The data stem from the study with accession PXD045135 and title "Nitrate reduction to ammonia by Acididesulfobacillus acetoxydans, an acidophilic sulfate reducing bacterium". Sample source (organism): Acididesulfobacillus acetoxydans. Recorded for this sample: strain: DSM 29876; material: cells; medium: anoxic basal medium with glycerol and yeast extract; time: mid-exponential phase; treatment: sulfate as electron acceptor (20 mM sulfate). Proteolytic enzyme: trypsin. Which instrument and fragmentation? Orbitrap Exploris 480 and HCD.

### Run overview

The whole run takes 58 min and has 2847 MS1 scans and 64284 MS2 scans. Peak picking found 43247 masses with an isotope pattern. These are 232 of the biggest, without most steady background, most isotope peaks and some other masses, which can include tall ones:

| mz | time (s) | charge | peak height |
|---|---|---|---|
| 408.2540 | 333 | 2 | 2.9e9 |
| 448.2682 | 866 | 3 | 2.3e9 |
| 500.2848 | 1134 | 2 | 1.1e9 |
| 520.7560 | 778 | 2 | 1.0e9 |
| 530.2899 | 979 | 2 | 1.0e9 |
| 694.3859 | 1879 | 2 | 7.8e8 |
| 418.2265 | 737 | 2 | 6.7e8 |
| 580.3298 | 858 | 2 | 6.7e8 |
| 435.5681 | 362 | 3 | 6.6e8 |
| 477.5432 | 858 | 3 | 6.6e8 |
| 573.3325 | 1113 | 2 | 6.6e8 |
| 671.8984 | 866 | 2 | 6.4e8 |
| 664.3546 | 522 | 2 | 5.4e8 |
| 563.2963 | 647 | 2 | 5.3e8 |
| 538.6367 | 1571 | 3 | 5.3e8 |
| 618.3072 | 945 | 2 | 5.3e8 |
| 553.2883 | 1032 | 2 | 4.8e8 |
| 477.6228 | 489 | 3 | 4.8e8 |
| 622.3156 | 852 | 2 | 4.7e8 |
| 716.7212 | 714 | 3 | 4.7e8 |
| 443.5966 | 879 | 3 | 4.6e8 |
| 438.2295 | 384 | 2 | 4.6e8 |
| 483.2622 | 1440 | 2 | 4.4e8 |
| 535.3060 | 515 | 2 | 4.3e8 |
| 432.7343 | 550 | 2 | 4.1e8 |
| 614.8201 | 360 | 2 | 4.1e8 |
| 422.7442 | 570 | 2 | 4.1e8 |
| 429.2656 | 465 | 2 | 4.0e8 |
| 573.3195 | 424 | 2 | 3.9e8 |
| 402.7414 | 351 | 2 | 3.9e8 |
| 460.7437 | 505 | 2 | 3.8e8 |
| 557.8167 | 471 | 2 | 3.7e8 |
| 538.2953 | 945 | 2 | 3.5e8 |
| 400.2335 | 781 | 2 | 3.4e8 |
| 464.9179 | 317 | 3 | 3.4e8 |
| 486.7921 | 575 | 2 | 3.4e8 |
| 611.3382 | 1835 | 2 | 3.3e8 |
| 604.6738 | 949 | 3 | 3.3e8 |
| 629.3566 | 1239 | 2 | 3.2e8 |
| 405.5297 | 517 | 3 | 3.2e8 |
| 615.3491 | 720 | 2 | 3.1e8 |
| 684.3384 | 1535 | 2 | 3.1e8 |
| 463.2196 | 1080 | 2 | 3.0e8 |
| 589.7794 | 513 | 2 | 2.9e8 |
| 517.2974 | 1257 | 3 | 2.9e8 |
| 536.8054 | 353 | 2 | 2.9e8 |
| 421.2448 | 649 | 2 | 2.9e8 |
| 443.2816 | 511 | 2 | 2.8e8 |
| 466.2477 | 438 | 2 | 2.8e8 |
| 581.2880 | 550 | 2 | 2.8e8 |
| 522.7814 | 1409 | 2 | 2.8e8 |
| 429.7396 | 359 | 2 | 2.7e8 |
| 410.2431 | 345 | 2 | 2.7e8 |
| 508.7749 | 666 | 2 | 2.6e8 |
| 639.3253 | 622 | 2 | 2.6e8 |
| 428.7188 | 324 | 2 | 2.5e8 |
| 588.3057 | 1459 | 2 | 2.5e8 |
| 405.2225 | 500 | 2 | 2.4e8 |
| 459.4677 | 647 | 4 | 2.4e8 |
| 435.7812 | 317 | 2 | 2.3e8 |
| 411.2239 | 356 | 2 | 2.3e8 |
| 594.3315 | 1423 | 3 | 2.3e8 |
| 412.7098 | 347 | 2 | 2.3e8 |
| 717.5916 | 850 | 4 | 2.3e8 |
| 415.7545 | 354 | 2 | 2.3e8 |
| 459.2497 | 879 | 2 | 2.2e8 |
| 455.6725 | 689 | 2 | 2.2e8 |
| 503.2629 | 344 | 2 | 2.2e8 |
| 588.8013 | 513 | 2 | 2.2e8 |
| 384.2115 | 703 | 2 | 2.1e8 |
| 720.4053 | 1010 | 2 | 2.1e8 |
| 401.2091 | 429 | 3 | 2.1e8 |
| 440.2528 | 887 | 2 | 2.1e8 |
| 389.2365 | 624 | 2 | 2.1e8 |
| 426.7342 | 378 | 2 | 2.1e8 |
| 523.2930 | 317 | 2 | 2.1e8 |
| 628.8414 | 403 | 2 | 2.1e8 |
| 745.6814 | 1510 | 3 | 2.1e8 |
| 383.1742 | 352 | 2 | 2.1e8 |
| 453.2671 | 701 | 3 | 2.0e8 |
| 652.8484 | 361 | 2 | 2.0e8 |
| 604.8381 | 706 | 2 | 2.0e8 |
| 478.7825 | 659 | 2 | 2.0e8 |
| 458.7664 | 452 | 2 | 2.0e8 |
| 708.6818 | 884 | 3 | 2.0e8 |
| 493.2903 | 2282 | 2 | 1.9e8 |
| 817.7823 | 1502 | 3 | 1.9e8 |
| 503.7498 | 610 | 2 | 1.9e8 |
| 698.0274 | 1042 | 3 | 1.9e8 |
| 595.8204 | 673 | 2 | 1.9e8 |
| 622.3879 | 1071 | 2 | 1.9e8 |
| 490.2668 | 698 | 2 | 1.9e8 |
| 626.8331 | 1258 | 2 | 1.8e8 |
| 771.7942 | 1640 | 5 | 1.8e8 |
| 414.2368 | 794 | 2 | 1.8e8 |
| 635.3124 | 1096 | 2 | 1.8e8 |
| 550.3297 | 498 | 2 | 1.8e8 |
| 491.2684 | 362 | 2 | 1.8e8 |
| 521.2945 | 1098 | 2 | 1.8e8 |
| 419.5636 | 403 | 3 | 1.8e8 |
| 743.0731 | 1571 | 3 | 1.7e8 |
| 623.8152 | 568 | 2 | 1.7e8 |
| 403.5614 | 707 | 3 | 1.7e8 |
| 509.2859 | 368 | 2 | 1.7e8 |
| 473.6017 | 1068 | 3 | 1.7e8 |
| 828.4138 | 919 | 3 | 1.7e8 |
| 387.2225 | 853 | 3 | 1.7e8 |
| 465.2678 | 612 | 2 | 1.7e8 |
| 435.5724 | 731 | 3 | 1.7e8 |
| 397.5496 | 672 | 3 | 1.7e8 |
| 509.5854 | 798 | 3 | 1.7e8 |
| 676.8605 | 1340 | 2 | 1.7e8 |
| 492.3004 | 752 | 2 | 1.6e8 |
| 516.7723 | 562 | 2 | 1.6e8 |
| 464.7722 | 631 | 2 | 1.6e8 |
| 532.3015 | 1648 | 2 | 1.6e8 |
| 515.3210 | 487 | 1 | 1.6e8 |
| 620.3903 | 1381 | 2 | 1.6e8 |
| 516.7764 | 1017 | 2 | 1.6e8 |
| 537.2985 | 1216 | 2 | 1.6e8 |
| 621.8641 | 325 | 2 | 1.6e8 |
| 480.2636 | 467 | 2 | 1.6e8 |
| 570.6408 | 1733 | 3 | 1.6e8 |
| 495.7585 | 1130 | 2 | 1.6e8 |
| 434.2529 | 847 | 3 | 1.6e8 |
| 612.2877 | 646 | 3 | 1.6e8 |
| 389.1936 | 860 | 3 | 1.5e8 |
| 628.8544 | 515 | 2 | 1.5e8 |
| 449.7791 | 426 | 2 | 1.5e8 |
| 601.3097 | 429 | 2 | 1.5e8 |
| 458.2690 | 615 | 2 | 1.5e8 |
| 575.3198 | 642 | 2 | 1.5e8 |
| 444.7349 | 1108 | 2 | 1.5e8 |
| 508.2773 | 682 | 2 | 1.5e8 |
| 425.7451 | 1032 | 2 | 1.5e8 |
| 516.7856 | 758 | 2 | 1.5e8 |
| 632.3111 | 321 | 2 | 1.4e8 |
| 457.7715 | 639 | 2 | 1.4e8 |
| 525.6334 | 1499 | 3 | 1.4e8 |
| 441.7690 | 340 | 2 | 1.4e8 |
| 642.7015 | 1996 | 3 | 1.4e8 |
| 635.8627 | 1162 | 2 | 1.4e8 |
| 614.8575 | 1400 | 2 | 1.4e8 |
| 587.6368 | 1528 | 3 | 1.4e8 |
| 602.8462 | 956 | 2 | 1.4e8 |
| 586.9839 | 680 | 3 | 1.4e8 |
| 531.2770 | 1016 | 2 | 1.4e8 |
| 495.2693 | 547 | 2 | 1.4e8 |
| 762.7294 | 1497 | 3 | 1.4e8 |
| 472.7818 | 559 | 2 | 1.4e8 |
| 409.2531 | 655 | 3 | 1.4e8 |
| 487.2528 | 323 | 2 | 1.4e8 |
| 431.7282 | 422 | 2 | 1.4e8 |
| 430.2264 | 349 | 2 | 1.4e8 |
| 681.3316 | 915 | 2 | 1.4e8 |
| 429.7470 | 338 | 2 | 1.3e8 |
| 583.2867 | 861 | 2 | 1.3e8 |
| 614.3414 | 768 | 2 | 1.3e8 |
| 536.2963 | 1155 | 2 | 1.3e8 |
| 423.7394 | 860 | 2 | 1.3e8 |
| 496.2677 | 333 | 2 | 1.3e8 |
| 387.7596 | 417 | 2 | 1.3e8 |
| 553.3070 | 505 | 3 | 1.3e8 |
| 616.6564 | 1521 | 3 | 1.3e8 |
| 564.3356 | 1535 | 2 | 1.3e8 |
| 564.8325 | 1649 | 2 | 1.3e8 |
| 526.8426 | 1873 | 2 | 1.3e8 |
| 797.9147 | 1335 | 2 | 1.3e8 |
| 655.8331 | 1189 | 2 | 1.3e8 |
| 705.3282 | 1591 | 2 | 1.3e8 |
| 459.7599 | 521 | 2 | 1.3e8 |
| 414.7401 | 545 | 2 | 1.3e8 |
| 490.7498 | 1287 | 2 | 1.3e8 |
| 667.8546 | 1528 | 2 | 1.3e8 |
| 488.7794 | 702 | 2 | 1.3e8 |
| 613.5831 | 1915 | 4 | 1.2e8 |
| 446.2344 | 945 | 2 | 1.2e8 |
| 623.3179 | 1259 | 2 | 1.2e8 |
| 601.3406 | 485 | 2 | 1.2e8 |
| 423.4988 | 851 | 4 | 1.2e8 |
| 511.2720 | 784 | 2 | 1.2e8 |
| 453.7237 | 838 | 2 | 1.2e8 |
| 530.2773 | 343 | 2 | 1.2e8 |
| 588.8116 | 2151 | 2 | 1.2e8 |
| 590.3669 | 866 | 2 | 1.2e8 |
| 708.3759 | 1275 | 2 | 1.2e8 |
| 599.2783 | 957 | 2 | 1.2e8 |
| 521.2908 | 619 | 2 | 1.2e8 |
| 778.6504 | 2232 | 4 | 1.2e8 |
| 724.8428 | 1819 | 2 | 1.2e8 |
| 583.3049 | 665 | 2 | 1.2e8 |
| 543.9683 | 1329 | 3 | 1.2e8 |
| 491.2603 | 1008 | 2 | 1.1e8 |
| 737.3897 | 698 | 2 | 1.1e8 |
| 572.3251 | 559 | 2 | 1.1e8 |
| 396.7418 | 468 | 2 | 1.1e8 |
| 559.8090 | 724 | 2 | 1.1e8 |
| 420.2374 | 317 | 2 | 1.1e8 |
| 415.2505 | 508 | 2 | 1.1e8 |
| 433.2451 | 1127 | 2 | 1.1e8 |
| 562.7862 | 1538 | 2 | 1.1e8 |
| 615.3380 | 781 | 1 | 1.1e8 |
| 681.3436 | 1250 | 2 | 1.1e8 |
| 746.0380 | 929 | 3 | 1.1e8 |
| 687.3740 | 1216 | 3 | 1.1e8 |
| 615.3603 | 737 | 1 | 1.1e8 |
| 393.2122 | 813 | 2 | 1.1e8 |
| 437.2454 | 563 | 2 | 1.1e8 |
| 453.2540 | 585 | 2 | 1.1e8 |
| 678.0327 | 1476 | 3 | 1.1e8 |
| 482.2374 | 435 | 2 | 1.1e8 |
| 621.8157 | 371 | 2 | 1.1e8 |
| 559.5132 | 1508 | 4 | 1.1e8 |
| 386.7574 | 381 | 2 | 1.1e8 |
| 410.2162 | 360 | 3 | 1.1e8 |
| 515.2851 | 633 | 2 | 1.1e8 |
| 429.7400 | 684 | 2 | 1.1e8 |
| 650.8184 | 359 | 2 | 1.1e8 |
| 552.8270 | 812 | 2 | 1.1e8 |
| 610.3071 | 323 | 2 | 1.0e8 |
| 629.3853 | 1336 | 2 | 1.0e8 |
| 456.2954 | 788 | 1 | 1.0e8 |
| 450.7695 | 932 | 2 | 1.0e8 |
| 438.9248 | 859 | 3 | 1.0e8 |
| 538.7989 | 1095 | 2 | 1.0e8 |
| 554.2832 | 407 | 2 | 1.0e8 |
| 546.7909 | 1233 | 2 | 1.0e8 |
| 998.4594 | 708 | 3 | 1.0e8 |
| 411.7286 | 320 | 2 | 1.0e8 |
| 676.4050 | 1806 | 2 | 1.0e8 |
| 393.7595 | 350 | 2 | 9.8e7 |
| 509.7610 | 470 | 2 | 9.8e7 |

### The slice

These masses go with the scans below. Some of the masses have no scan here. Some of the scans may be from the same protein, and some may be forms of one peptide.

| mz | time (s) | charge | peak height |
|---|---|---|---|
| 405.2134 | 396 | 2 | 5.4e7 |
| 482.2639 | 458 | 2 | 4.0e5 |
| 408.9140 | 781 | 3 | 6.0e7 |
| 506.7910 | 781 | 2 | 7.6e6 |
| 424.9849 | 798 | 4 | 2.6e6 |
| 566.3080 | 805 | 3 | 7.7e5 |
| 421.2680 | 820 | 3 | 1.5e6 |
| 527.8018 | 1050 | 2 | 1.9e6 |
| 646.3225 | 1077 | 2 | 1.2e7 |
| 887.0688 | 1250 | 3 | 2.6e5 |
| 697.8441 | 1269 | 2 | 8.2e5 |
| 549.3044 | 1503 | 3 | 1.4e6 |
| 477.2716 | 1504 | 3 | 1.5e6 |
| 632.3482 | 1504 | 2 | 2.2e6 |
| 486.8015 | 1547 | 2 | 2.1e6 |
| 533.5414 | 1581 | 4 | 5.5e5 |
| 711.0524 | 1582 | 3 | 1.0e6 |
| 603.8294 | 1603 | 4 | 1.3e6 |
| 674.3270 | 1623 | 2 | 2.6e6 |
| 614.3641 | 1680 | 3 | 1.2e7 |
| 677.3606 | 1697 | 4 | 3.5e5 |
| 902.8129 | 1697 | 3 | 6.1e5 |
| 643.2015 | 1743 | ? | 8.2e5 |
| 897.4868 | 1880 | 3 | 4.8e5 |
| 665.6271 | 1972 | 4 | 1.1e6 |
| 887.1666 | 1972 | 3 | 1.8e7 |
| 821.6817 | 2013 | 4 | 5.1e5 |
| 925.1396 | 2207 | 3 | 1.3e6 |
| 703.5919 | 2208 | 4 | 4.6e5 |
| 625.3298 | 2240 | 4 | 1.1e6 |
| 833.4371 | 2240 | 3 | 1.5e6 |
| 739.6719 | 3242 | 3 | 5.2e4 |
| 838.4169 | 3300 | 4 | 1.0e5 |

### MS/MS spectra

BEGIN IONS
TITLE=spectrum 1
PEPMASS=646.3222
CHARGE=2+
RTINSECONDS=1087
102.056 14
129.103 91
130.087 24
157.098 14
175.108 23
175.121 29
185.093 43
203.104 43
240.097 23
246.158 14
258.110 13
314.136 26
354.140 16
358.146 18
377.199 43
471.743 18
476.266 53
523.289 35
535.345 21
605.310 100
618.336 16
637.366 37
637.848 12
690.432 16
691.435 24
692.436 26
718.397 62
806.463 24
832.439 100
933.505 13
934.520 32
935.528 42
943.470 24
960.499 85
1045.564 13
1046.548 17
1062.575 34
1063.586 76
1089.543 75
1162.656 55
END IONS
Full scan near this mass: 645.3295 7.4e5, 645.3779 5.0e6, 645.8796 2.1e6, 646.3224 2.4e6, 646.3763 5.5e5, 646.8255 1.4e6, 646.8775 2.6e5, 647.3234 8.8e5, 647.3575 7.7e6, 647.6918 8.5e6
Proposed peptide: TTEQNLEVMAR
How sure: 0.99
Lower-ranked matches: none
From: Dihydropteroate synthase (DEACI_0549, A0A8S0Y1S9)
Explained peaks:
175.12 y1
246.16 y2
377.20 y3
476.27 y4
605.31 y5
718.40 y6
832.44 y7
960.50 y8
1089.54 y9
203.10 b2
943.47 y8-NH3
471.74 y8-H2O(2+)
185.09 b2-H2O
314.14 b3-H2O
175.11 a2
240.10 int EQ-H2O
258.11 int EQ
102.06 imm E

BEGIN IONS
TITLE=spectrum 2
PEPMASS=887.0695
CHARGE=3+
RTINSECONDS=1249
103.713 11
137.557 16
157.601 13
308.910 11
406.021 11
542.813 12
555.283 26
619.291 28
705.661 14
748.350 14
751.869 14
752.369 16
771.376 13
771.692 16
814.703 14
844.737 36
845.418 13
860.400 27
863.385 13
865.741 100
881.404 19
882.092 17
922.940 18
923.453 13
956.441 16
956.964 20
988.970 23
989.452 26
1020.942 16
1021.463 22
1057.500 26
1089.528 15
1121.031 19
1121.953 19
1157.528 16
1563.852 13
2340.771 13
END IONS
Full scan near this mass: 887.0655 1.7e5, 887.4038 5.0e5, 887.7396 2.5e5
Proposed peptide: AM[Oxidation]EAGAHMINDQWGLQRDPEM[Oxidation]AR
How sure: 0.55
Lower-ranked matches: none
From: Dihydropteroate synthase (DEACI_0549, A0A8S0Y1S9), if the peptide is right
Explained peaks:
619.29 y5
751.87 y12(2+)
922.94 y15(2+)
1121.03 y19(2+)
1020.94 b18(2+)
865.74 precursor-CH4SO(3+)
881.40 precursor-NH3(3+)
752.37 y12(2+) isotope

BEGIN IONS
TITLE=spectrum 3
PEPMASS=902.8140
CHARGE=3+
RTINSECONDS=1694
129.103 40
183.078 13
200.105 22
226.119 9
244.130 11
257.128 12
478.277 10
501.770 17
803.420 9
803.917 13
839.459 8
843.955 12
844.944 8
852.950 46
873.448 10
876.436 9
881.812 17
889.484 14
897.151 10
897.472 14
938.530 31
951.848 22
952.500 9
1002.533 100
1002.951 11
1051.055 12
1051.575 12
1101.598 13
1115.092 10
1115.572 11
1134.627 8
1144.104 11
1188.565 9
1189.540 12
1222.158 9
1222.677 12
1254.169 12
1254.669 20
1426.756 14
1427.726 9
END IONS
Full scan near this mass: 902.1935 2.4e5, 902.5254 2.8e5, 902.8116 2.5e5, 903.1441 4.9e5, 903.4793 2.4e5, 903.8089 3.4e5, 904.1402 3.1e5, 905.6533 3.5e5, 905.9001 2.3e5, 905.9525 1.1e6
Proposed peptide: AQGYSVGKSLLEEDKVPLAQDLM[Oxidation]AK
How sure: 0.90
Lower-ranked matches: none
From: Phosphoglycerate kinase (pgk, A0A8S0WDY2)
Explained peaks:
478.28 y4
1002.53 y9
501.77 y9(2+)
1101.60 y10
1051.06 y19(2+)
1144.10 y21(2+)
1254.17 y23(2+)
200.11 b2
257.13 b3
803.42 b15(2+)
852.95 b16(2+)
1115.09 b21(2+)
129.10 y1-H2O
183.08 b2-NH3
843.96 b16-H2O(2+)
897.15 precursor-NH3(3+)
244.13 int DK
803.92 b15(2+) isotope
1254.67 y23(2+) isotope

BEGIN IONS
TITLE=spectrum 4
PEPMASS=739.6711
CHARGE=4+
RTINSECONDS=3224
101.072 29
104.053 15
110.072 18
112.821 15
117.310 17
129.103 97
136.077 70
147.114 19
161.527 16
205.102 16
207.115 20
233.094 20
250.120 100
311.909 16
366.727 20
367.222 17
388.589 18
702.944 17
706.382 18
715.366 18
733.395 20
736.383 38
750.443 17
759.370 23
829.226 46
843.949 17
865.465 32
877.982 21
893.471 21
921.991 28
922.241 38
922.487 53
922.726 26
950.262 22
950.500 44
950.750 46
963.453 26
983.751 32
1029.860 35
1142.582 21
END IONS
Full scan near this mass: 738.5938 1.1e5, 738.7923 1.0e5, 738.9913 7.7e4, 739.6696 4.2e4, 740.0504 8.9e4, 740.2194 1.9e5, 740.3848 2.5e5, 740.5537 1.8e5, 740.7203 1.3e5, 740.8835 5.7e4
Proposed peptide: unknown

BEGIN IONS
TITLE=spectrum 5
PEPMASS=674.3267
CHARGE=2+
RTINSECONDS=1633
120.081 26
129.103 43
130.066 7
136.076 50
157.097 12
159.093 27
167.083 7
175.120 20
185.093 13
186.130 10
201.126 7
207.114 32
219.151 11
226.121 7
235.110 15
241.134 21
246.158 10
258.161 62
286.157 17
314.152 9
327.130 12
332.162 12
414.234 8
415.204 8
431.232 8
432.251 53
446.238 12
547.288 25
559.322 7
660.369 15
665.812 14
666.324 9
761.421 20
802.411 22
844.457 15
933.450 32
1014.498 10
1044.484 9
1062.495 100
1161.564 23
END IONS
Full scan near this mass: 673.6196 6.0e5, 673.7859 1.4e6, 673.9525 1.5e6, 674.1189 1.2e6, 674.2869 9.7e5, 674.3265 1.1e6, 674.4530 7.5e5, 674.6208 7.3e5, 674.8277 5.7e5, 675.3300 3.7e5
Proposed peptide: WVEMENLAEAR
How sure: 0.99
Lower-ranked matches: none
From: Dihydropteroate synthase (DEACI_0549, A0A8S0Y1S9)
Explained peaks:
175.12 y1
246.16 y2
446.24 y4
559.32 y5
802.41 y7
933.45 y8
1062.50 y9
1161.56 y10
286.16 b2
415.20 b3
1044.48 y9-H2O
258.16 a2
665.81 precursor-NH3(2+)
159.09 imm W

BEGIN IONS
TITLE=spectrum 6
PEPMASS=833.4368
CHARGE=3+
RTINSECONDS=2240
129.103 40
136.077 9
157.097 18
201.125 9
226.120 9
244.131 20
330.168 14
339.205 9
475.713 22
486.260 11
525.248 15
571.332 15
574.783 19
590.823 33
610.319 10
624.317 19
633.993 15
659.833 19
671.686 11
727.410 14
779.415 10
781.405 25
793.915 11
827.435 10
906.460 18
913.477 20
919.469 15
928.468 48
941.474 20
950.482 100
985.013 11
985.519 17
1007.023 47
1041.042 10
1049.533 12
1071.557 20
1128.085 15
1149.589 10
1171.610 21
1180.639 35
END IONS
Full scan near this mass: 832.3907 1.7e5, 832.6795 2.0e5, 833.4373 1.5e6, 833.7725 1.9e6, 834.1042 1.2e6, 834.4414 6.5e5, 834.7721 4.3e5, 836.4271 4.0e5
Proposed peptide: GVSLELPTDVVVAPGLGEGVTPTPR with a calcium ion in place of two protons (+37.947 Da) (unlocalised)
How sure: 0.40
Lower-ranked matches: none
From: Phosphoglycerate kinase (pgk, A0A8S0WDY2), if the peptide is right
Explained peaks:
727.41 y7
913.48 y9
1180.64 y12
590.82 y12(2+)
950.48 y19(2+)
1007.02 y20(2+)
1071.56 y21(2+)
1128.09 y22(2+)
1171.61 y23(2+)
781.41 y23(3+)
157.10 b2
244.13 b3
486.26 b5
941.47 y19-H2O(2+)
226.12 b3-H2O
339.21 b4-H2O
129.10 a2
827.44 precursor-H2O(3+)
201.13 int SL
330.17 int SLE

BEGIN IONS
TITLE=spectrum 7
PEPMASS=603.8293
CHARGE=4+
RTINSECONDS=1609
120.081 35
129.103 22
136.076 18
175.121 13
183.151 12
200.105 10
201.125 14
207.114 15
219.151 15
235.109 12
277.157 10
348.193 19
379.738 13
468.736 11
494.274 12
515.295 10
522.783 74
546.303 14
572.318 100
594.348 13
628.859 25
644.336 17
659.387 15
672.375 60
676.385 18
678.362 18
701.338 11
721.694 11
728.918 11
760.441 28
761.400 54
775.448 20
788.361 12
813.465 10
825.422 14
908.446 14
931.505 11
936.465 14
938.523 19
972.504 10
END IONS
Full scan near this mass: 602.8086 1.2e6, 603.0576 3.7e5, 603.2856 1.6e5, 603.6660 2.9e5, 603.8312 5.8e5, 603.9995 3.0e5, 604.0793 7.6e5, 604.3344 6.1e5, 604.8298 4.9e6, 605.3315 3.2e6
Proposed peptide: MAQAVAESPALSIVGGGDSVAAVRR
How sure: 0.90
Lower-ranked matches: none
From: Phosphoglycerate kinase (pgk, A0A8S0WDY2)
Explained peaks:
175.12 y1
379.74 y7(2+)
494.27 y10(2+)
522.78 y11(2+)
572.32 y12(2+)
628.86 y13(2+)
672.38 y14(2+)
728.92 y15(2+)
701.34 b7
788.36 b8

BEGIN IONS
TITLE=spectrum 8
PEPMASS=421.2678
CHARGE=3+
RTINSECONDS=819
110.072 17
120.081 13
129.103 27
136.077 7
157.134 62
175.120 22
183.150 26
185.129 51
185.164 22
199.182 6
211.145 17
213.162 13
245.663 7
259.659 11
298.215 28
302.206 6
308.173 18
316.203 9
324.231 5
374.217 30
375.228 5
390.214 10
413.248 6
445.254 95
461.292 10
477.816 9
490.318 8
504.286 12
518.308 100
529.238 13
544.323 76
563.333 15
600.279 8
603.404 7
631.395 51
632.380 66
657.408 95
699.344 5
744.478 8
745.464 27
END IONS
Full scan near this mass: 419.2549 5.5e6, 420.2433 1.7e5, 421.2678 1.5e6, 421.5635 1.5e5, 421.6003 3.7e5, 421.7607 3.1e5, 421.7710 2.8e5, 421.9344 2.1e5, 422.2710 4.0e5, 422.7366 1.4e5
Proposed peptide: LGHPILLGASRK
How sure: 0.55
Lower-ranked matches: none
From: Dihydropteroate synthase (DEACI_0549, A0A8S0Y1S9), if the peptide is right
Explained peaks:
461.29 y4
477.82 y9(2+)
308.17 b3
518.31 b5
259.66 b5(2+)
631.40 b6
316.20 b6(2+)
744.48 b7
129.10 y1-H2O
490.32 a5
603.40 a6
324.23 int PIL
110.07 imm H

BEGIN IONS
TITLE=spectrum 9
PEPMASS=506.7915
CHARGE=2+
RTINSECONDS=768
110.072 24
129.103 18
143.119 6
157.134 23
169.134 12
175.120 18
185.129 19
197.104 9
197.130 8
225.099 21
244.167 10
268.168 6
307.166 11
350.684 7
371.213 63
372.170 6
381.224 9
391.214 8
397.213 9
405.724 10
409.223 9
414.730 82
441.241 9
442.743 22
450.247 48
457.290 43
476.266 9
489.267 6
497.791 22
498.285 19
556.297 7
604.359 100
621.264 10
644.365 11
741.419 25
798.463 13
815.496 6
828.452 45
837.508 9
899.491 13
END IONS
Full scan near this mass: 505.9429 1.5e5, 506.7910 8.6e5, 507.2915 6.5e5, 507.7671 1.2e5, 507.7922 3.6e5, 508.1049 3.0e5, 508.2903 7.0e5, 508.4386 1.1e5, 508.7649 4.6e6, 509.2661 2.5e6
Proposed peptide: LASHFGRPK
How sure: 0.99
Lower-ranked matches: none
From: Phosphoglycerate kinase (pgk, A0A8S0WDY2)
Explained peaks:
244.17 y2
457.29 y4
604.36 y5
741.42 y6
371.21 y6(2+)
828.45 y7
414.73 y7(2+)
899.49 y8
450.25 y8(2+)
185.13 b2
409.22 b4
556.30 b5
129.10 y1-H2O
405.72 y7-H2O(2+)
441.24 y8-H2O(2+)
391.21 b4-H2O
157.13 a2
381.22 a4
497.79 precursor-H2O(2+)
197.10 int SH-CO
225.10 int SH
372.17 int SHF
110.07 imm H

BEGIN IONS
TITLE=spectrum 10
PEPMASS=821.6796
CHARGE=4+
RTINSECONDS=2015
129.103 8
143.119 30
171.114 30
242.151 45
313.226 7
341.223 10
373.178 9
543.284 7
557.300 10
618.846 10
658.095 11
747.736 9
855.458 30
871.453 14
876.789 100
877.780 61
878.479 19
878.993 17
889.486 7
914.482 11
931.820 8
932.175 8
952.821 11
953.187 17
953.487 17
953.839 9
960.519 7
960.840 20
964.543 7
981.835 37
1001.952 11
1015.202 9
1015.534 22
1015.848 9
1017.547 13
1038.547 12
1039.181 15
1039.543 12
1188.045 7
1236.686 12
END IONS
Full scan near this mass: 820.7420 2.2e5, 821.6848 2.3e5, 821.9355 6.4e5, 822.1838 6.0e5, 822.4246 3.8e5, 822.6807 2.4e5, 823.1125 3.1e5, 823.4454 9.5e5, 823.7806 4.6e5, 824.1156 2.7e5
Proposed peptide: AVAVSDIPAEEM[Oxidation]ALDIGPASAERFASRVAPAR
How sure: 0.90
Lower-ranked matches: none
From: Phosphoglycerate kinase (pgk, A0A8S0WDY2)
Explained peaks:
878.48 y17(2+)
876.79 y25(3+)
914.48 y26(3+)
952.82 y27(3+)
981.84 y28(3+)
1038.55 y30(3+)
171.11 b2
242.15 b3
341.22 b4
543.28 b6
953.49 b10
143.12 a2
313.23 a4
373.18 int AVSD

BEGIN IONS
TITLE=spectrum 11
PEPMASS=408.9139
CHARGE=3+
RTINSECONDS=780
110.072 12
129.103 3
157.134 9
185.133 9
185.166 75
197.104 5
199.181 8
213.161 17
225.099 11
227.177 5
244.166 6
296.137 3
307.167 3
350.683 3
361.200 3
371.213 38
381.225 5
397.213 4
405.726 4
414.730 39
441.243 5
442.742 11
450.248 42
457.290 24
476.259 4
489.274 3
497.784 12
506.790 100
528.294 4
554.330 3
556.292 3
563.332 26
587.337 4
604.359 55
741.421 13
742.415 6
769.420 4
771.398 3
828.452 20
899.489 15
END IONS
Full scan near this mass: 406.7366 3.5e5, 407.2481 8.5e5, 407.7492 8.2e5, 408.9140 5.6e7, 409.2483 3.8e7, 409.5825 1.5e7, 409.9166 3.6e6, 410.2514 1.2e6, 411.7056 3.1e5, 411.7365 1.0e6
Relative to scan 9, this peptide measures about 212.15 Da heavier. The two peak together, so the shorter may have broken off the longer in the ion source. Recurring here: scan 9's y4, y5, y6, y6(2+), y7, y7(2+), y8 and y8(2+).
Proposed peptide: VILASHFGRPK
How sure: 0.99
Lower-ranked matches: none
From: Phosphoglycerate kinase (pgk, A0A8S0WDY2)
Explained peaks:
244.17 y2
457.29 y4
604.36 y5
741.42 y6
371.21 y6(2+)
828.45 y7
414.73 y7(2+)
899.49 y8
450.25 y8(2+)
506.79 y9(2+)
563.33 y10(2+)
213.16 b2
129.10 y1-H2O
587.34 y5-NH3
405.73 y7-H2O(2+)
441.24 y8-H2O(2+)
497.78 y9-H2O(2+)
554.33 y10-H2O(2+)
185.17 a2
197.10 int SH-CO
199.18 int IL-CO
225.10 int SH
227.18 int IL
296.14 int ASH
361.20 int FGR
110.07 imm H

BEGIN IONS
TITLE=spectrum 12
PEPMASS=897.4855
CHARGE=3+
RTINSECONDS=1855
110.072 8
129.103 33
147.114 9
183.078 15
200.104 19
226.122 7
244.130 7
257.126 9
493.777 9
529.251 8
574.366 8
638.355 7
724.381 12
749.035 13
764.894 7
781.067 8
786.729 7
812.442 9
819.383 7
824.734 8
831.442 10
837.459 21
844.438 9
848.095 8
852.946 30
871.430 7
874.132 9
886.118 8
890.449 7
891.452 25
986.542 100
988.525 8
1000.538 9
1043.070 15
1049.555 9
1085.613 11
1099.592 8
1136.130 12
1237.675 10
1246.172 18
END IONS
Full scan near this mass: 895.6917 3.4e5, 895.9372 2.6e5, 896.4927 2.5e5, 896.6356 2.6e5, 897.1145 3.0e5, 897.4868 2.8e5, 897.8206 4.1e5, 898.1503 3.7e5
Against scan 3, this peptide measures about 15.99 Da lighter. Shared peaks include that scan's b2, b3 and b16(2+). Shifted by that mass, divided by the ion's charge: scan 3's y9 to 986.54, y9(2+) to 493.78, y10 to 1085.61, y19(2+) to 1043.07, y21(2+) to 1136.13.
Proposed peptide: AQGYSVGKSLLEEDKVPLAQDLMAK
How sure: 0.90
Lower-ranked matches: none
From: Phosphoglycerate kinase (pgk, A0A8S0WDY2)
Explained peaks:
147.11 y1
986.54 y9
493.78 y9(2+)
1085.61 y10
1043.07 y19(2+)
1136.13 y21(2+)
1246.17 y23(2+)
200.10 b2
257.13 b3
852.95 b16(2+)
129.10 y1-H2O
183.08 b2-NH3
844.44 b16-NH3(2+)
244.13 int DK
638.36 int PLAQDL

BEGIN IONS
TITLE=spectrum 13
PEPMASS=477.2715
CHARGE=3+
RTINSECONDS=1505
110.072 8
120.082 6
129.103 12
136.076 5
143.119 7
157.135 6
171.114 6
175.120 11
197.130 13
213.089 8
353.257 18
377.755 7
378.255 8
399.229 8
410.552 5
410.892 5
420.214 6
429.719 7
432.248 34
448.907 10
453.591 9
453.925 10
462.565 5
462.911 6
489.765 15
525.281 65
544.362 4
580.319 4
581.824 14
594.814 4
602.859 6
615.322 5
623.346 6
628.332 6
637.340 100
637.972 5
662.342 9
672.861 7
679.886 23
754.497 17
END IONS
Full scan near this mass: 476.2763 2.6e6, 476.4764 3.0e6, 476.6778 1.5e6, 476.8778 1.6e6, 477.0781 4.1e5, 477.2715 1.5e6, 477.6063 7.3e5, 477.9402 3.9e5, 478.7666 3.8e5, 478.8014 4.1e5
Proposed peptide: AIT[Dehydrated]LADAIYRGQR
How sure: 0.90
Lower-ranked matches: none
From: Dihydropteroate synthase (DEACI_0549, A0A8S0Y1S9)
Explained peaks:
175.12 y1
432.25 y7(2+)
489.77 y8(2+)
525.28 y9(2+)
581.82 y10(2+)
623.35 y11(2+)
679.89 y12(2+)
453.59 y12(3+)
662.34 y5-NH3
157.14 a2
136.08 imm Y
453.93 y12(3+) isotope

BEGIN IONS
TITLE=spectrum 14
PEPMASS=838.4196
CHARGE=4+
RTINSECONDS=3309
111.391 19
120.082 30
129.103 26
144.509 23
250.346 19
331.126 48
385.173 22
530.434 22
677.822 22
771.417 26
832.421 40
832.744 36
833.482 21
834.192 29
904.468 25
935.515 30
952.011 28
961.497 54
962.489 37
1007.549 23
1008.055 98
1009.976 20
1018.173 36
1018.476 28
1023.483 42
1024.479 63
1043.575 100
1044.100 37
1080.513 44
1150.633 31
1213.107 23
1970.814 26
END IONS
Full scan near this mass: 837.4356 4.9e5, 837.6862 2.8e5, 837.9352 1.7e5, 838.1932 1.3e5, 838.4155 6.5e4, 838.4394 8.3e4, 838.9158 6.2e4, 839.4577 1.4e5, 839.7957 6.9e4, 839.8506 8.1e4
Proposed peptide: unassigned

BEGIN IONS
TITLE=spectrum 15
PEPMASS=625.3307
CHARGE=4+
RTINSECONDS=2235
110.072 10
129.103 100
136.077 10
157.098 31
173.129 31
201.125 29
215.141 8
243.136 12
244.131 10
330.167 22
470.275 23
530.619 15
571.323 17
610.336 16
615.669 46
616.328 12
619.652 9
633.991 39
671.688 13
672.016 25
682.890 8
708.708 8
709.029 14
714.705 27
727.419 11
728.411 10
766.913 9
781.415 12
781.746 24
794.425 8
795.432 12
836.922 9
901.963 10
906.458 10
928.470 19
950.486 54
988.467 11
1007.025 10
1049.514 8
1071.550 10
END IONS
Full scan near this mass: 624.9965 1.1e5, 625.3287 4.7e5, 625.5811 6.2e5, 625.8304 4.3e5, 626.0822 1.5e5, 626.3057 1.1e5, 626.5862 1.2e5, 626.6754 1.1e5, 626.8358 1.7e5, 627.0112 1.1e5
Proposed peptide: GVSLELPTDVVVAPGLGEGVTPTPR, carrying a calcium ion in place of two protons (+37.947 Da) at an undetermined site
How sure: 0.40
Lower-ranked matches: none
From: Phosphoglycerate kinase (pgk, A0A8S0WDY2), if the peptide is right
Explained peaks:
470.28 y4
571.32 y5
727.42 y7
901.96 y18(2+)
950.49 y19(2+)
1007.03 y20(2+)
1071.55 y21(2+)
157.10 b2
244.13 b3
129.10 a2
330.17 int SLE

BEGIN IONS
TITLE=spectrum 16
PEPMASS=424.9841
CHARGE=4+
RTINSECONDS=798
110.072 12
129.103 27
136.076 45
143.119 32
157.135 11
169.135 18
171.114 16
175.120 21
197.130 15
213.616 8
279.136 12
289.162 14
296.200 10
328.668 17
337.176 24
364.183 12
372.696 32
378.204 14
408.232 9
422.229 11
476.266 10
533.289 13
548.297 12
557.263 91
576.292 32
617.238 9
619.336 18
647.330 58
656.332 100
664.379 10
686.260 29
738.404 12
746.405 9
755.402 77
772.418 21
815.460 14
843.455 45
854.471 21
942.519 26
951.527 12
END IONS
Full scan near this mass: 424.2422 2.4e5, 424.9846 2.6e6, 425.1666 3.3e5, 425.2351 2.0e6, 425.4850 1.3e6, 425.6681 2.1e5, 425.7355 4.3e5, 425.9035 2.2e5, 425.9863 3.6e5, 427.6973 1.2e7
Proposed peptide: VAGRYQAPVVVMHNR
How sure: 0.99
Lower-ranked matches: none
From: Dihydropteroate synthase (DEACI_0549, A0A8S0Y1S9)
Explained peaks:
175.12 y1
289.16 y2
213.62 y3(2+)
557.26 y4
279.14 y4(2+)
656.33 y5
328.67 y5(2+)
755.40 y6
378.20 y6(2+)
854.47 y7
951.53 y8
476.27 y8(2+)
533.29 y14(3+)
171.11 b2
746.41 b7
843.46 b8
422.23 b8(2+)
942.52 b9
143.12 a2
815.46 a8
169.14 int PV-CO
197.13 int PV
296.20 int PVV
110.07 imm H
136.08 imm Y

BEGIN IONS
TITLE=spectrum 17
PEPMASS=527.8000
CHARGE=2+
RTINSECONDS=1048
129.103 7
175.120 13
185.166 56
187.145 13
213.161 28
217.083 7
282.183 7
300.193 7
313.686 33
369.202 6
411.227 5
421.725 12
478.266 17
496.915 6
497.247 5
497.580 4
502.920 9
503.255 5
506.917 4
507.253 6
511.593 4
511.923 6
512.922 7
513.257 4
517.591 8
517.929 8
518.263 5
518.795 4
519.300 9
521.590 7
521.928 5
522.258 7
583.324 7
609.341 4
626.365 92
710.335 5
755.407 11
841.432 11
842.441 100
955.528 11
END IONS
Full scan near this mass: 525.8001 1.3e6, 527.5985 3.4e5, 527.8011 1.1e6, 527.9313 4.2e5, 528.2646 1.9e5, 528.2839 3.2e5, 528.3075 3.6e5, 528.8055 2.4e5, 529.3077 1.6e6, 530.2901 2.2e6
Proposed peptide: VLSEPPKER
How sure: 0.99
Lower-ranked matches: none
From: Dihydropteroate synthase (DEACI_0549, A0A8S0Y1S9)
Explained peaks:
175.12 y1
626.37 y5
313.69 y5(2+)
755.41 y6
842.44 y7
421.73 y7(2+)
955.53 y8
478.27 y8(2+)
213.16 b2
300.19 b3
609.34 y5-NH3
369.20 y6-H2O(2+)
282.18 b3-H2O
411.23 b4-H2O
185.17 a2
518.80 precursor-H2O(2+)
217.08 int SE

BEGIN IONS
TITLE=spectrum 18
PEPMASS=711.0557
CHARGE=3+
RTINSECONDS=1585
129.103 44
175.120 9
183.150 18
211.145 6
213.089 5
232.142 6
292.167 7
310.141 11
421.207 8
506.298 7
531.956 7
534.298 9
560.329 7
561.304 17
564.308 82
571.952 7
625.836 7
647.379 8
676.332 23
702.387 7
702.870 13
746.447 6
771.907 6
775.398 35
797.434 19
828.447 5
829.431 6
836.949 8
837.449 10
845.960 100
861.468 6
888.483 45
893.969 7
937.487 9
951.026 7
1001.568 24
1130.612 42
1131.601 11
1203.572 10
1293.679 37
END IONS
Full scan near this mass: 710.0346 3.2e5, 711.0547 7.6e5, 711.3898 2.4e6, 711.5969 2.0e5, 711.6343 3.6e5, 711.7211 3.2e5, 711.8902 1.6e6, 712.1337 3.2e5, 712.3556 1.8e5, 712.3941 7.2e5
Proposed peptide: ETPIPPVFPEHVIDASARR
How sure: 0.90
Lower-ranked matches: none
From: AsnC-type helix-turn-helix domain protein (DEACI_1877, A0A8S0WNC4)
Explained peaks:
175.12 y1
560.33 y5
625.84 y11(2+)
797.43 y14(2+)
845.96 y15(2+)
951.03 y17(2+)
836.95 y15-H2O(2+)
837.45 y15-NH3(2+)
213.09 b2-H2O
310.14 b3-H2O
Probably mixed in: KYEILVDSIEGR [z=2] - y2 232.14, b2 292.17, b3 421.21, b4 534.30, y5 561.30, b5 647.38, y6 676.33, b6 746.45, y7 775.40, y8 888.48, y9 1001.57, y10 1130.61, y11 1293.68

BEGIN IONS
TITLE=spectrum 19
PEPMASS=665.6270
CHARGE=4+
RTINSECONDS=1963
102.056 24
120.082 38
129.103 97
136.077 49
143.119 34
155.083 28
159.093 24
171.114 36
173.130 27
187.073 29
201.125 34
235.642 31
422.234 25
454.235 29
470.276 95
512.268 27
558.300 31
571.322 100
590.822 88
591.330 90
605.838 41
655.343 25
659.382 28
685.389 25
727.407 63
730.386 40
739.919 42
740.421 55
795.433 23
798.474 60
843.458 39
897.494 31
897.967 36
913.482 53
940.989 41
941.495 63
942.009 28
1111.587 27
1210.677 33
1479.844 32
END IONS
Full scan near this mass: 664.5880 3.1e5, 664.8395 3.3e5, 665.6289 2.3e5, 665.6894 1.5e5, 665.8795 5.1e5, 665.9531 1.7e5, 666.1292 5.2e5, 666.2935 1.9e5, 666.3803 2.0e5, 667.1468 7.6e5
Proposed peptide: AKGVSLELPTDVVVAPGLGEGVTPTPR
How sure: 0.90
Lower-ranked matches: none
From: Phosphoglycerate kinase (pgk, A0A8S0WDY2)
Explained peaks:
470.28 y4
235.64 y4(2+)
571.32 y5
727.41 y7
913.48 y9
590.82 y12(2+)
685.39 b7
798.47 b8
1111.59 b11
1210.68 b12
605.84 b12(2+)
1479.84 b15
740.42 b15(2+)
143.12 int VA-CO
155.08 int PG
171.11 int VA
173.13 int SL-CO
187.07 int GE
201.13 int SL
102.06 imm E

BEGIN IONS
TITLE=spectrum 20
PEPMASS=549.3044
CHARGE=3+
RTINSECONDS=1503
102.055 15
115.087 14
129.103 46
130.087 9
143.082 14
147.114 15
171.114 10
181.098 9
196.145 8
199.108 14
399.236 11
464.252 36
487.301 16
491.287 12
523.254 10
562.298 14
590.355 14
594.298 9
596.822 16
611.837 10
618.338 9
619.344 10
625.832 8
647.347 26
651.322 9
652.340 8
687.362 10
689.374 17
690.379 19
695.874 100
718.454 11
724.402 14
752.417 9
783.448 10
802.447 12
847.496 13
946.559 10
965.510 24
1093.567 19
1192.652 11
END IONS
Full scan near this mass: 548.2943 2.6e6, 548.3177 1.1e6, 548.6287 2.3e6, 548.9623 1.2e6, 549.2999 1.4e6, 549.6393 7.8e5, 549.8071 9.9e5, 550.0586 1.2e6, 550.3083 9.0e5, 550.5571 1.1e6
Proposed peptide: AALPTVQYLEREGAK
How sure: 0.99
Lower-ranked matches: none
From: Phosphoglycerate kinase (pgk, A0A8S0WDY2)
Explained peaks:
147.11 y1
802.45 y7
965.51 y8
1093.57 y9
596.82 y10(2+)
647.35 y11(2+)
695.87 y12(2+)
464.25 y12(3+)
752.42 y13(2+)
143.08 b2
129.10 y1-H2O
130.09 y1-NH3
687.36 y12-NH3(2+)
115.09 a2
171.11 int PT-CO
181.10 int PT-H2O
199.11 int PT
399.24 int LER
562.30 int YLER
102.06 imm E

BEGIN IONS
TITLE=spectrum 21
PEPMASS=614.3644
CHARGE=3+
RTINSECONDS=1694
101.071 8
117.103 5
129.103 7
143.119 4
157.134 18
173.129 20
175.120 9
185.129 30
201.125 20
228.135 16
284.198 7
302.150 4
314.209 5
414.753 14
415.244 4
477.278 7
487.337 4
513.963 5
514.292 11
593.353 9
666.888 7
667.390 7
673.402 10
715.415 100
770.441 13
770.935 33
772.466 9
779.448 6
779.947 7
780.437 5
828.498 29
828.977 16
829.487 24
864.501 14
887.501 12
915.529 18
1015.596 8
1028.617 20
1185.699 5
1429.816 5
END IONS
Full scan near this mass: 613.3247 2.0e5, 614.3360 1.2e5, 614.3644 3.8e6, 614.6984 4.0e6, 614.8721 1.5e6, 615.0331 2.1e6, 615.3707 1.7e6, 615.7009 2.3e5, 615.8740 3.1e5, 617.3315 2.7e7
Proposed peptide: LAVQPFGLKDVGEALKR
How sure: 0.99
Lower-ranked matches: none
From: Dihydropteroate synthase (DEACI_0549, A0A8S0Y1S9)
Explained peaks:
175.12 y1
487.34 y4
673.40 y6
772.47 y7
887.50 y8
1015.60 y9
1185.70 y11
593.35 y11(2+)
666.89 y12(2+)
1429.82 y13
715.42 y13(2+)
779.45 y14(2+)
828.98 y15(2+)
864.50 y16(2+)
185.13 b2
284.20 b3
770.44 y14-H2O(2+)
770.94 y14-NH3(2+)
157.13 a2
228.14 int VQ
302.15 int PFG
101.07 imm Q
667.39 y12(2+) isotope
779.95 y14(2+) isotope

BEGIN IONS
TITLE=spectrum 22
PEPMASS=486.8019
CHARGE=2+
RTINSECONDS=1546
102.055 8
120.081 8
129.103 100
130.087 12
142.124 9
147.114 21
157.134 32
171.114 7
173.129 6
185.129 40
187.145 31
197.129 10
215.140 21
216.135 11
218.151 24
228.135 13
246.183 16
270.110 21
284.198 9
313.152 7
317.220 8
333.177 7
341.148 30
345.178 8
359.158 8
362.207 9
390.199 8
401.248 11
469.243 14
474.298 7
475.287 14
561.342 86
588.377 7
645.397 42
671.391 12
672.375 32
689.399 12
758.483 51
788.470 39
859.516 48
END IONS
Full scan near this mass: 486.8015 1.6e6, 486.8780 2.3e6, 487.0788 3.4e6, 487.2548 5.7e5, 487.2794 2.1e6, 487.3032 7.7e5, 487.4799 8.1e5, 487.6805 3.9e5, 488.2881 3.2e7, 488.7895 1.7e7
Against scan 21, the neutral mass is about 868.48 Da lighter. The peaks in common include scan 21's b2 and b3. Moved by the same mass: scan 21's y9 to 147.11 (y1 here), y11 to 317.22 (y3 here), y13 to 561.34 (y5 here).
Proposed peptide: LAVQPFGLK
How sure: 0.99
Lower-ranked matches: none
From: Dihydropteroate synthase (DEACI_0549, A0A8S0Y1S9)
Explained peaks:
147.11 y1
317.22 y3
561.34 y5
689.40 y6
788.47 y7
859.52 y8
185.13 b2
284.20 b3
129.10 y1-H2O
130.09 y1-NH3
672.38 y6-NH3
157.13 a2
171.11 int AV
228.14 int VQ
120.08 imm F
Probably mixed in: LTLGLIQSK [z=2] - b2 215.14, y3 362.21, y4 475.29, y5 588.38, y6 645.40, y7 758.48

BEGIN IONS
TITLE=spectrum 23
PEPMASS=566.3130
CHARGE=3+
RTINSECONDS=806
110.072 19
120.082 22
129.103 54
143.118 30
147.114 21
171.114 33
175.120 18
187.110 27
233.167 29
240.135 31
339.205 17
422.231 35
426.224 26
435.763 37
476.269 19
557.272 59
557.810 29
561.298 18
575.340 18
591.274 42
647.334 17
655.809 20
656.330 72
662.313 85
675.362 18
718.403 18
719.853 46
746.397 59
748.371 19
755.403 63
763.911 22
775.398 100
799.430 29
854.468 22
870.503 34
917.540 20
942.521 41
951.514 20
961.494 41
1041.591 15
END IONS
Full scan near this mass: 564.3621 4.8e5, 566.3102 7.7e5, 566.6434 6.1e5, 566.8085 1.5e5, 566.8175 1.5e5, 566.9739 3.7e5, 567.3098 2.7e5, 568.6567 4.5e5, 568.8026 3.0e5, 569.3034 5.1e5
The same neutral mass as scan 16, at another charge and at about the same time. Recurring here: that scan's b8(2+), b9, y1, y4, y5, y6, y7 and y8(2+).
Proposed peptide: VAGRYQAPVVVMHNR
How sure: 0.99
Lower-ranked matches: none
From: Dihydropteroate synthase (DEACI_0549, A0A8S0Y1S9)
Explained peaks:
175.12 y1
426.22 y3
557.27 y4
656.33 y5
755.40 y6
854.47 y7
476.27 y8(2+)
763.91 y13(2+)
799.43 y14(2+)
171.11 b2
675.36 b6
746.40 b7
422.23 b8(2+)
942.52 b9
1041.59 b10
143.12 a2
718.40 a7
110.07 imm H

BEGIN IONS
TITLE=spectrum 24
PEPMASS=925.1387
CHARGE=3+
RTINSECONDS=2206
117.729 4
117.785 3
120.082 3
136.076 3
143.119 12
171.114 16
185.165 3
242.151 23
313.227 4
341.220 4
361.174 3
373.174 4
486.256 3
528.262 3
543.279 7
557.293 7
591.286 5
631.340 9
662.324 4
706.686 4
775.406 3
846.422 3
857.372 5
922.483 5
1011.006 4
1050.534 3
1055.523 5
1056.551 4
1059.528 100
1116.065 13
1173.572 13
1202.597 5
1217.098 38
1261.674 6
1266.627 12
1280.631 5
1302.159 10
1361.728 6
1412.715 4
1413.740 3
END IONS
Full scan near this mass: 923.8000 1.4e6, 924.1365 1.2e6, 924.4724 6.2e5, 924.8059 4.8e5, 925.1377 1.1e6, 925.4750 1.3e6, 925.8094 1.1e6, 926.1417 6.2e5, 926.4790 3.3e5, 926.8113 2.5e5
Against scan 10, the neutral mass is about 510.30 Da lighter. The peaks in common include that scan's b2, b3, b4 and b6.
Proposed peptide: AVAVSDIPAEEMALDIGPASAERFASR
How sure: 0.90
Lower-ranked matches: none
From: Phosphoglycerate kinase (pgk, A0A8S0WDY2)
Explained peaks:
1261.67 y12
631.34 y12(2+)
846.42 y16(2+)
1011.01 y19(2+)
1059.53 y20(2+)
1116.07 y21(2+)
1173.57 y22(2+)
1217.10 y23(2+)
1266.63 y24(2+)
1302.16 y25(2+)
171.11 b2
242.15 b3
341.22 b4
543.28 b6
1050.53 y20-H2O(2+)
143.12 a2
313.23 a4
373.17 int AVSD
120.08 imm F

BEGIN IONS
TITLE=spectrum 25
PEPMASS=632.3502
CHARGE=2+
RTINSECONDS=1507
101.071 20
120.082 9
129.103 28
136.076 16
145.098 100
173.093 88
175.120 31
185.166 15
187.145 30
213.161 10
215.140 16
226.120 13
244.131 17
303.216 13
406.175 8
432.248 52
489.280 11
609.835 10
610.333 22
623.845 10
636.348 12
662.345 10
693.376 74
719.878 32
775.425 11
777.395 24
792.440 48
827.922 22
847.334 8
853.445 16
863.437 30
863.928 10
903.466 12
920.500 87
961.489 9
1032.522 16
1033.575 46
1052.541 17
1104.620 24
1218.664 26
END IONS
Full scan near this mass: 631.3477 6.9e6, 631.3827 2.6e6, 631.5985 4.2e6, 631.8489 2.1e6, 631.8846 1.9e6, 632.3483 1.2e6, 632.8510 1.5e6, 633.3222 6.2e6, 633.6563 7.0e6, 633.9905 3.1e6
Proposed peptide: TLADAIYRGQR
How sure: 0.80
Lower-ranked matches: none
From: Dihydropteroate synthase (DEACI_0549, A0A8S0Y1S9), if the peptide is right
Explained peaks:
175.12 y1
792.44 y6
432.25 y7(2+)
215.14 b2
662.35 y5-NH3
775.43 y6-NH3
961.49 y8-NH3
1032.52 y9-NH3
187.15 a2
101.07 imm Q
136.08 imm Y

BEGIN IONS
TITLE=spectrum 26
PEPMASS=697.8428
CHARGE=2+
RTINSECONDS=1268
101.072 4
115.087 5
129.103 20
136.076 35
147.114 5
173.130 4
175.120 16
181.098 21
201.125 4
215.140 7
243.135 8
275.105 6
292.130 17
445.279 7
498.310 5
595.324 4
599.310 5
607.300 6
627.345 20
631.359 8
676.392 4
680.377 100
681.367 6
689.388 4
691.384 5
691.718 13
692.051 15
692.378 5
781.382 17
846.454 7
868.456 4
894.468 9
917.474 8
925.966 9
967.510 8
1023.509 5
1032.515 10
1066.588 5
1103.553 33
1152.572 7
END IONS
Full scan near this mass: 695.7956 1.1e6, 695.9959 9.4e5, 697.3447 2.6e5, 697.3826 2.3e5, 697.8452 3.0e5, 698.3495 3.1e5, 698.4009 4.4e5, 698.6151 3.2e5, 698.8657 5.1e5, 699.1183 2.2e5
Proposed peptide: YQADASQWGLQK
How sure: 0.99
Lower-ranked matches: none
From: NMT1/THI5 like protein (DEACI_2434, A0A8S0XBY2)
Explained peaks:
147.11 y1
445.28 y4
631.36 y5
846.45 y7
1032.52 y9
1103.55 y10
292.13 b2
129.10 y1-H2O
607.30 y11-H2O(2+)
275.11 b2-NH3
101.07 imm Q
136.08 imm Y
Probably mixed in: IEEELGESAVYR [z=2] - y1 175.12, b2 243.14, y5 595.32, y7 781.38, y8 894.47, y9 1023.51

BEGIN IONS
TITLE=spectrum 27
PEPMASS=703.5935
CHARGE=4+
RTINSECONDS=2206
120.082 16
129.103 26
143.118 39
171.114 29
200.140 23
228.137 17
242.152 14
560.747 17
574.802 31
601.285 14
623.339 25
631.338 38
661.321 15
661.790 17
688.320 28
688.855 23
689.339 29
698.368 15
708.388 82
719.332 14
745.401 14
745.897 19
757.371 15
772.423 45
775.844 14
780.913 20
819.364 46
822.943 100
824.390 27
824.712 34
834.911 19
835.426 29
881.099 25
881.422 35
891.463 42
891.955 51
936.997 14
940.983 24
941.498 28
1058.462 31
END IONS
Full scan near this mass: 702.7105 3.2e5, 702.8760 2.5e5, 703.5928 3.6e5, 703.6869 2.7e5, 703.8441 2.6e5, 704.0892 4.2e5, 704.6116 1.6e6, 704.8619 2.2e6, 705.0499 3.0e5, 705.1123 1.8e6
Proposed peptide: AVAVSDIPAEEMALDIGPASAERFASR plus a potassium ion in place of a proton (+37.956 Da), site not determined
How sure: 0.40
Lower-ranked matches: none
From: Phosphoglycerate kinase (pgk, A0A8S0WDY2), if the peptide is right
Explained peaks:
574.80 y11(2+)
631.34 y12(2+)
688.86 y13(2+)
745.40 y14(2+)
780.91 y15(2+)
824.39 y23(3+)
881.10 y25(3+)
171.11 b2
242.15 b3
143.12 a2
120.08 imm F
745.90 y14(2+) isotope

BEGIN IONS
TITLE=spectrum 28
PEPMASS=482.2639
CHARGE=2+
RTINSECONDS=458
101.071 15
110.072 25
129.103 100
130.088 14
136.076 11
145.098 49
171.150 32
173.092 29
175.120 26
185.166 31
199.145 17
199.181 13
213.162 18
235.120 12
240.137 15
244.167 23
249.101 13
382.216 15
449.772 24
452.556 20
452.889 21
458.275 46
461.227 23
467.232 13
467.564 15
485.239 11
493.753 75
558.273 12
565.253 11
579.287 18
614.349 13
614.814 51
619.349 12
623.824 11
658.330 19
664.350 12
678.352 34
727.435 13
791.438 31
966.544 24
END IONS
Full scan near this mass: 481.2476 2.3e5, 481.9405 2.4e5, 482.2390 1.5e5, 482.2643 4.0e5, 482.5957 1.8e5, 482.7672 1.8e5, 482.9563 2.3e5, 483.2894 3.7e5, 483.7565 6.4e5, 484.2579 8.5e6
Proposed peptide: TAIVM[Oxidation]STPK
How sure: 0.99
Lower-ranked matches: none
From: AsnC-type helix-turn-helix domain protein (DEACI_1877, A0A8S0WNC4)
Explained peaks:
244.17 y2
579.29 y5
678.35 y6
791.44 y7
173.09 b2
129.10 y1-H2O
130.09 y1-NH3
727.44 y7-CH4SO
145.10 a2

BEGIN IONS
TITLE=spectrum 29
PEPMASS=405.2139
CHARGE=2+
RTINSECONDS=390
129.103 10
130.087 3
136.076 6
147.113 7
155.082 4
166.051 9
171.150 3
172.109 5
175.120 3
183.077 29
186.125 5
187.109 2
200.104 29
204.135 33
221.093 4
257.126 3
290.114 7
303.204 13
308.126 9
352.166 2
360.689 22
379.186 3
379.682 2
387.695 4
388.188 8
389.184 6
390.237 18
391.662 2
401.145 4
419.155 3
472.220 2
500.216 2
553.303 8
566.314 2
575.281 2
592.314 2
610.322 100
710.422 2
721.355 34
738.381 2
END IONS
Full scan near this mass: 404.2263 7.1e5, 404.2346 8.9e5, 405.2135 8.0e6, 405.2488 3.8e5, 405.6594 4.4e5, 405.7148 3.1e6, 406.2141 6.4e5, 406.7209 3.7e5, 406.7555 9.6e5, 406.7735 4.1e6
Relative to scan 12, this peptide measures about 1881.02 Da lighter. The peaks in common include that scan's b2, b3 and y1.
Proposed peptide: AQGYSVGK
How sure: 0.99
Lower-ranked matches: none
From: Phosphoglycerate kinase (pgk, A0A8S0WDY2)
Explained peaks:
147.11 y1
204.14 y2
303.20 y3
390.24 y4
553.30 y5
610.32 y6
738.38 y7
200.10 b2
257.13 b3
129.10 y1-H2O
130.09 y1-NH3
186.13 y2-H2O
187.11 y2-NH3
592.31 y6-H2O
721.36 y7-NH3
360.69 y7-H2O(2+)
183.08 b2-NH3
172.11 a2
221.09 int GY
290.11 int GYS-H2O
308.13 int GYS
136.08 imm Y

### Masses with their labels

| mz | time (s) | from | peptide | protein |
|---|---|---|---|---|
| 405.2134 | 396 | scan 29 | AQGYSVGK | pgk |
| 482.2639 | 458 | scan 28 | TAIVM[Oxidation]STPK | AsnC-type helix-turn-helix domain protein (A0A8S0WNC4) |
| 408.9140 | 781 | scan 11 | VILASHFGRPK | pgk |
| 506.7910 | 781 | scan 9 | LASHFGRPK | pgk |
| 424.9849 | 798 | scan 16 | VAGRYQAPVVVMHNR | Dihydropteroate synthase (A0A8S0Y1S9) |
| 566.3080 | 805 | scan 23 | VAGRYQAPVVVMHNR | Dihydropteroate synthase (A0A8S0Y1S9) |
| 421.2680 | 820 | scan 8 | LGHPILLGASRK (uncertain) | Dihydropteroate synthase (A0A8S0Y1S9), if the peptide is right |
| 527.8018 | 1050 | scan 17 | VLSEPPKER | Dihydropteroate synthase (A0A8S0Y1S9) |
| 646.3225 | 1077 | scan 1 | TTEQNLEVMAR | Dihydropteroate synthase (A0A8S0Y1S9) |
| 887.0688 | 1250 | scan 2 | AM[Oxidation]EAGAHMINDQWGLQRDPEM[Oxidation]AR (uncertain) | Dihydropteroate synthase (A0A8S0Y1S9), if the peptide is right |
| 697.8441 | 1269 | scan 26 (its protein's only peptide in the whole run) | YQADASQWGLQK | NMT1/THI5 like protein (A0A8S0XBY2) (rests on one peptide) |
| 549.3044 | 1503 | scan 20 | AALPTVQYLEREGAK | pgk |
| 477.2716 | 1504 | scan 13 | AIT[Dehydrated]LADAIYRGQR | Dihydropteroate synthase (A0A8S0Y1S9) |
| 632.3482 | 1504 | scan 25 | TLADAIYRGQR (uncertain) | Dihydropteroate synthase (A0A8S0Y1S9), if the peptide is right |
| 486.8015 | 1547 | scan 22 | LAVQPFGLK | Dihydropteroate synthase (A0A8S0Y1S9) |
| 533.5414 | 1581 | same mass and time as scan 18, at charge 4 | ETPIPPVFPEHVIDASARR | AsnC-type helix-turn-helix domain protein (A0A8S0WNC4) |
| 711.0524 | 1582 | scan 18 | ETPIPPVFPEHVIDASARR | AsnC-type helix-turn-helix domain protein (A0A8S0WNC4) |
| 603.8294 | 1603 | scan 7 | MAQAVAESPALSIVGGGDSVAAVRR | pgk |
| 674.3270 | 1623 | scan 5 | WVEMENLAEAR | Dihydropteroate synthase (A0A8S0Y1S9) |
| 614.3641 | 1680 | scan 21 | LAVQPFGLKDVGEALKR | Dihydropteroate synthase (A0A8S0Y1S9) |
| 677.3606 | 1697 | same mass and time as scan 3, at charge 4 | AQGYSVGKSLLEEDKVPLAQDLM[Oxidation]AK | pgk |
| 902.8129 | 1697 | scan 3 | AQGYSVGKSLLEEDKVPLAQDLM[Oxidation]AK | pgk |
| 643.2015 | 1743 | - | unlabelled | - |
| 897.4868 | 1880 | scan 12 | AQGYSVGKSLLEEDKVPLAQDLMAK | pgk |
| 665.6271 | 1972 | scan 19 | AKGVSLELPTDVVVAPGLGEGVTPTPR | pgk |
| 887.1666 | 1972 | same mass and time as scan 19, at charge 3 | AKGVSLELPTDVVVAPGLGEGVTPTPR | pgk |
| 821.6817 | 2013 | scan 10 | AVAVSDIPAEEM[Oxidation]ALDIGPASAERFASRVAPAR | pgk |
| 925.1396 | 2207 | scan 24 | AVAVSDIPAEEMALDIGPASAERFASR | pgk |
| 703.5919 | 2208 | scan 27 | AVAVSDIPAEEMALDIGPASAERFASR, carrying a potassium ion in place of a proton (+37.956 Da) at an undetermined site (only a guess) | pgk, if the peptide is right |
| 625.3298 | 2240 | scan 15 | GVSLELPTDVVVAPGLGEGVTPTPR, carrying a calcium ion in place of two protons (+37.947 Da) at an undetermined site (only a guess) | pgk, if the peptide is right |
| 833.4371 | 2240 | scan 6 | GVSLELPTDVVVAPGLGEGVTPTPR and a calcium ion in place of two protons (+37.947 Da), position not fixed by the fragments (only a guess) | pgk, if the peptide is right |
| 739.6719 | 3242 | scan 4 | unlabelled | - |
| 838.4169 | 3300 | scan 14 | unlabelled | - |

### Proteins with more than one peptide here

- Scans 1, 5, 13, 16, 17, 21, 22 and 23: 7 peptides of Dihydropteroate synthase (DEACI_0549, A0A8S0Y1S9). These scans cover residues 8-18, 99-115, 118-126, 255-269, 313-323 and 385-397 of its 404 residues. Scans 2, 8 and 25 may belong here too.
- Scans 3, 7, 9, 10, 11, 12, 19, 20, 24 and 29: 9 peptides of Phosphoglycerate kinase (pgk, A0A8S0WDY2). These scans cover residues 40-65, 229-253, 256-314 and 337-361 of its 397 residues. Scans 6, 15 and 27 may belong here too.
- Scans 18 and 28: 2 peptides of AsnC-type helix-turn-helix domain protein (DEACI_1877, A0A8S0WNC4). These scans cover residues 133-160 of its 160 residues.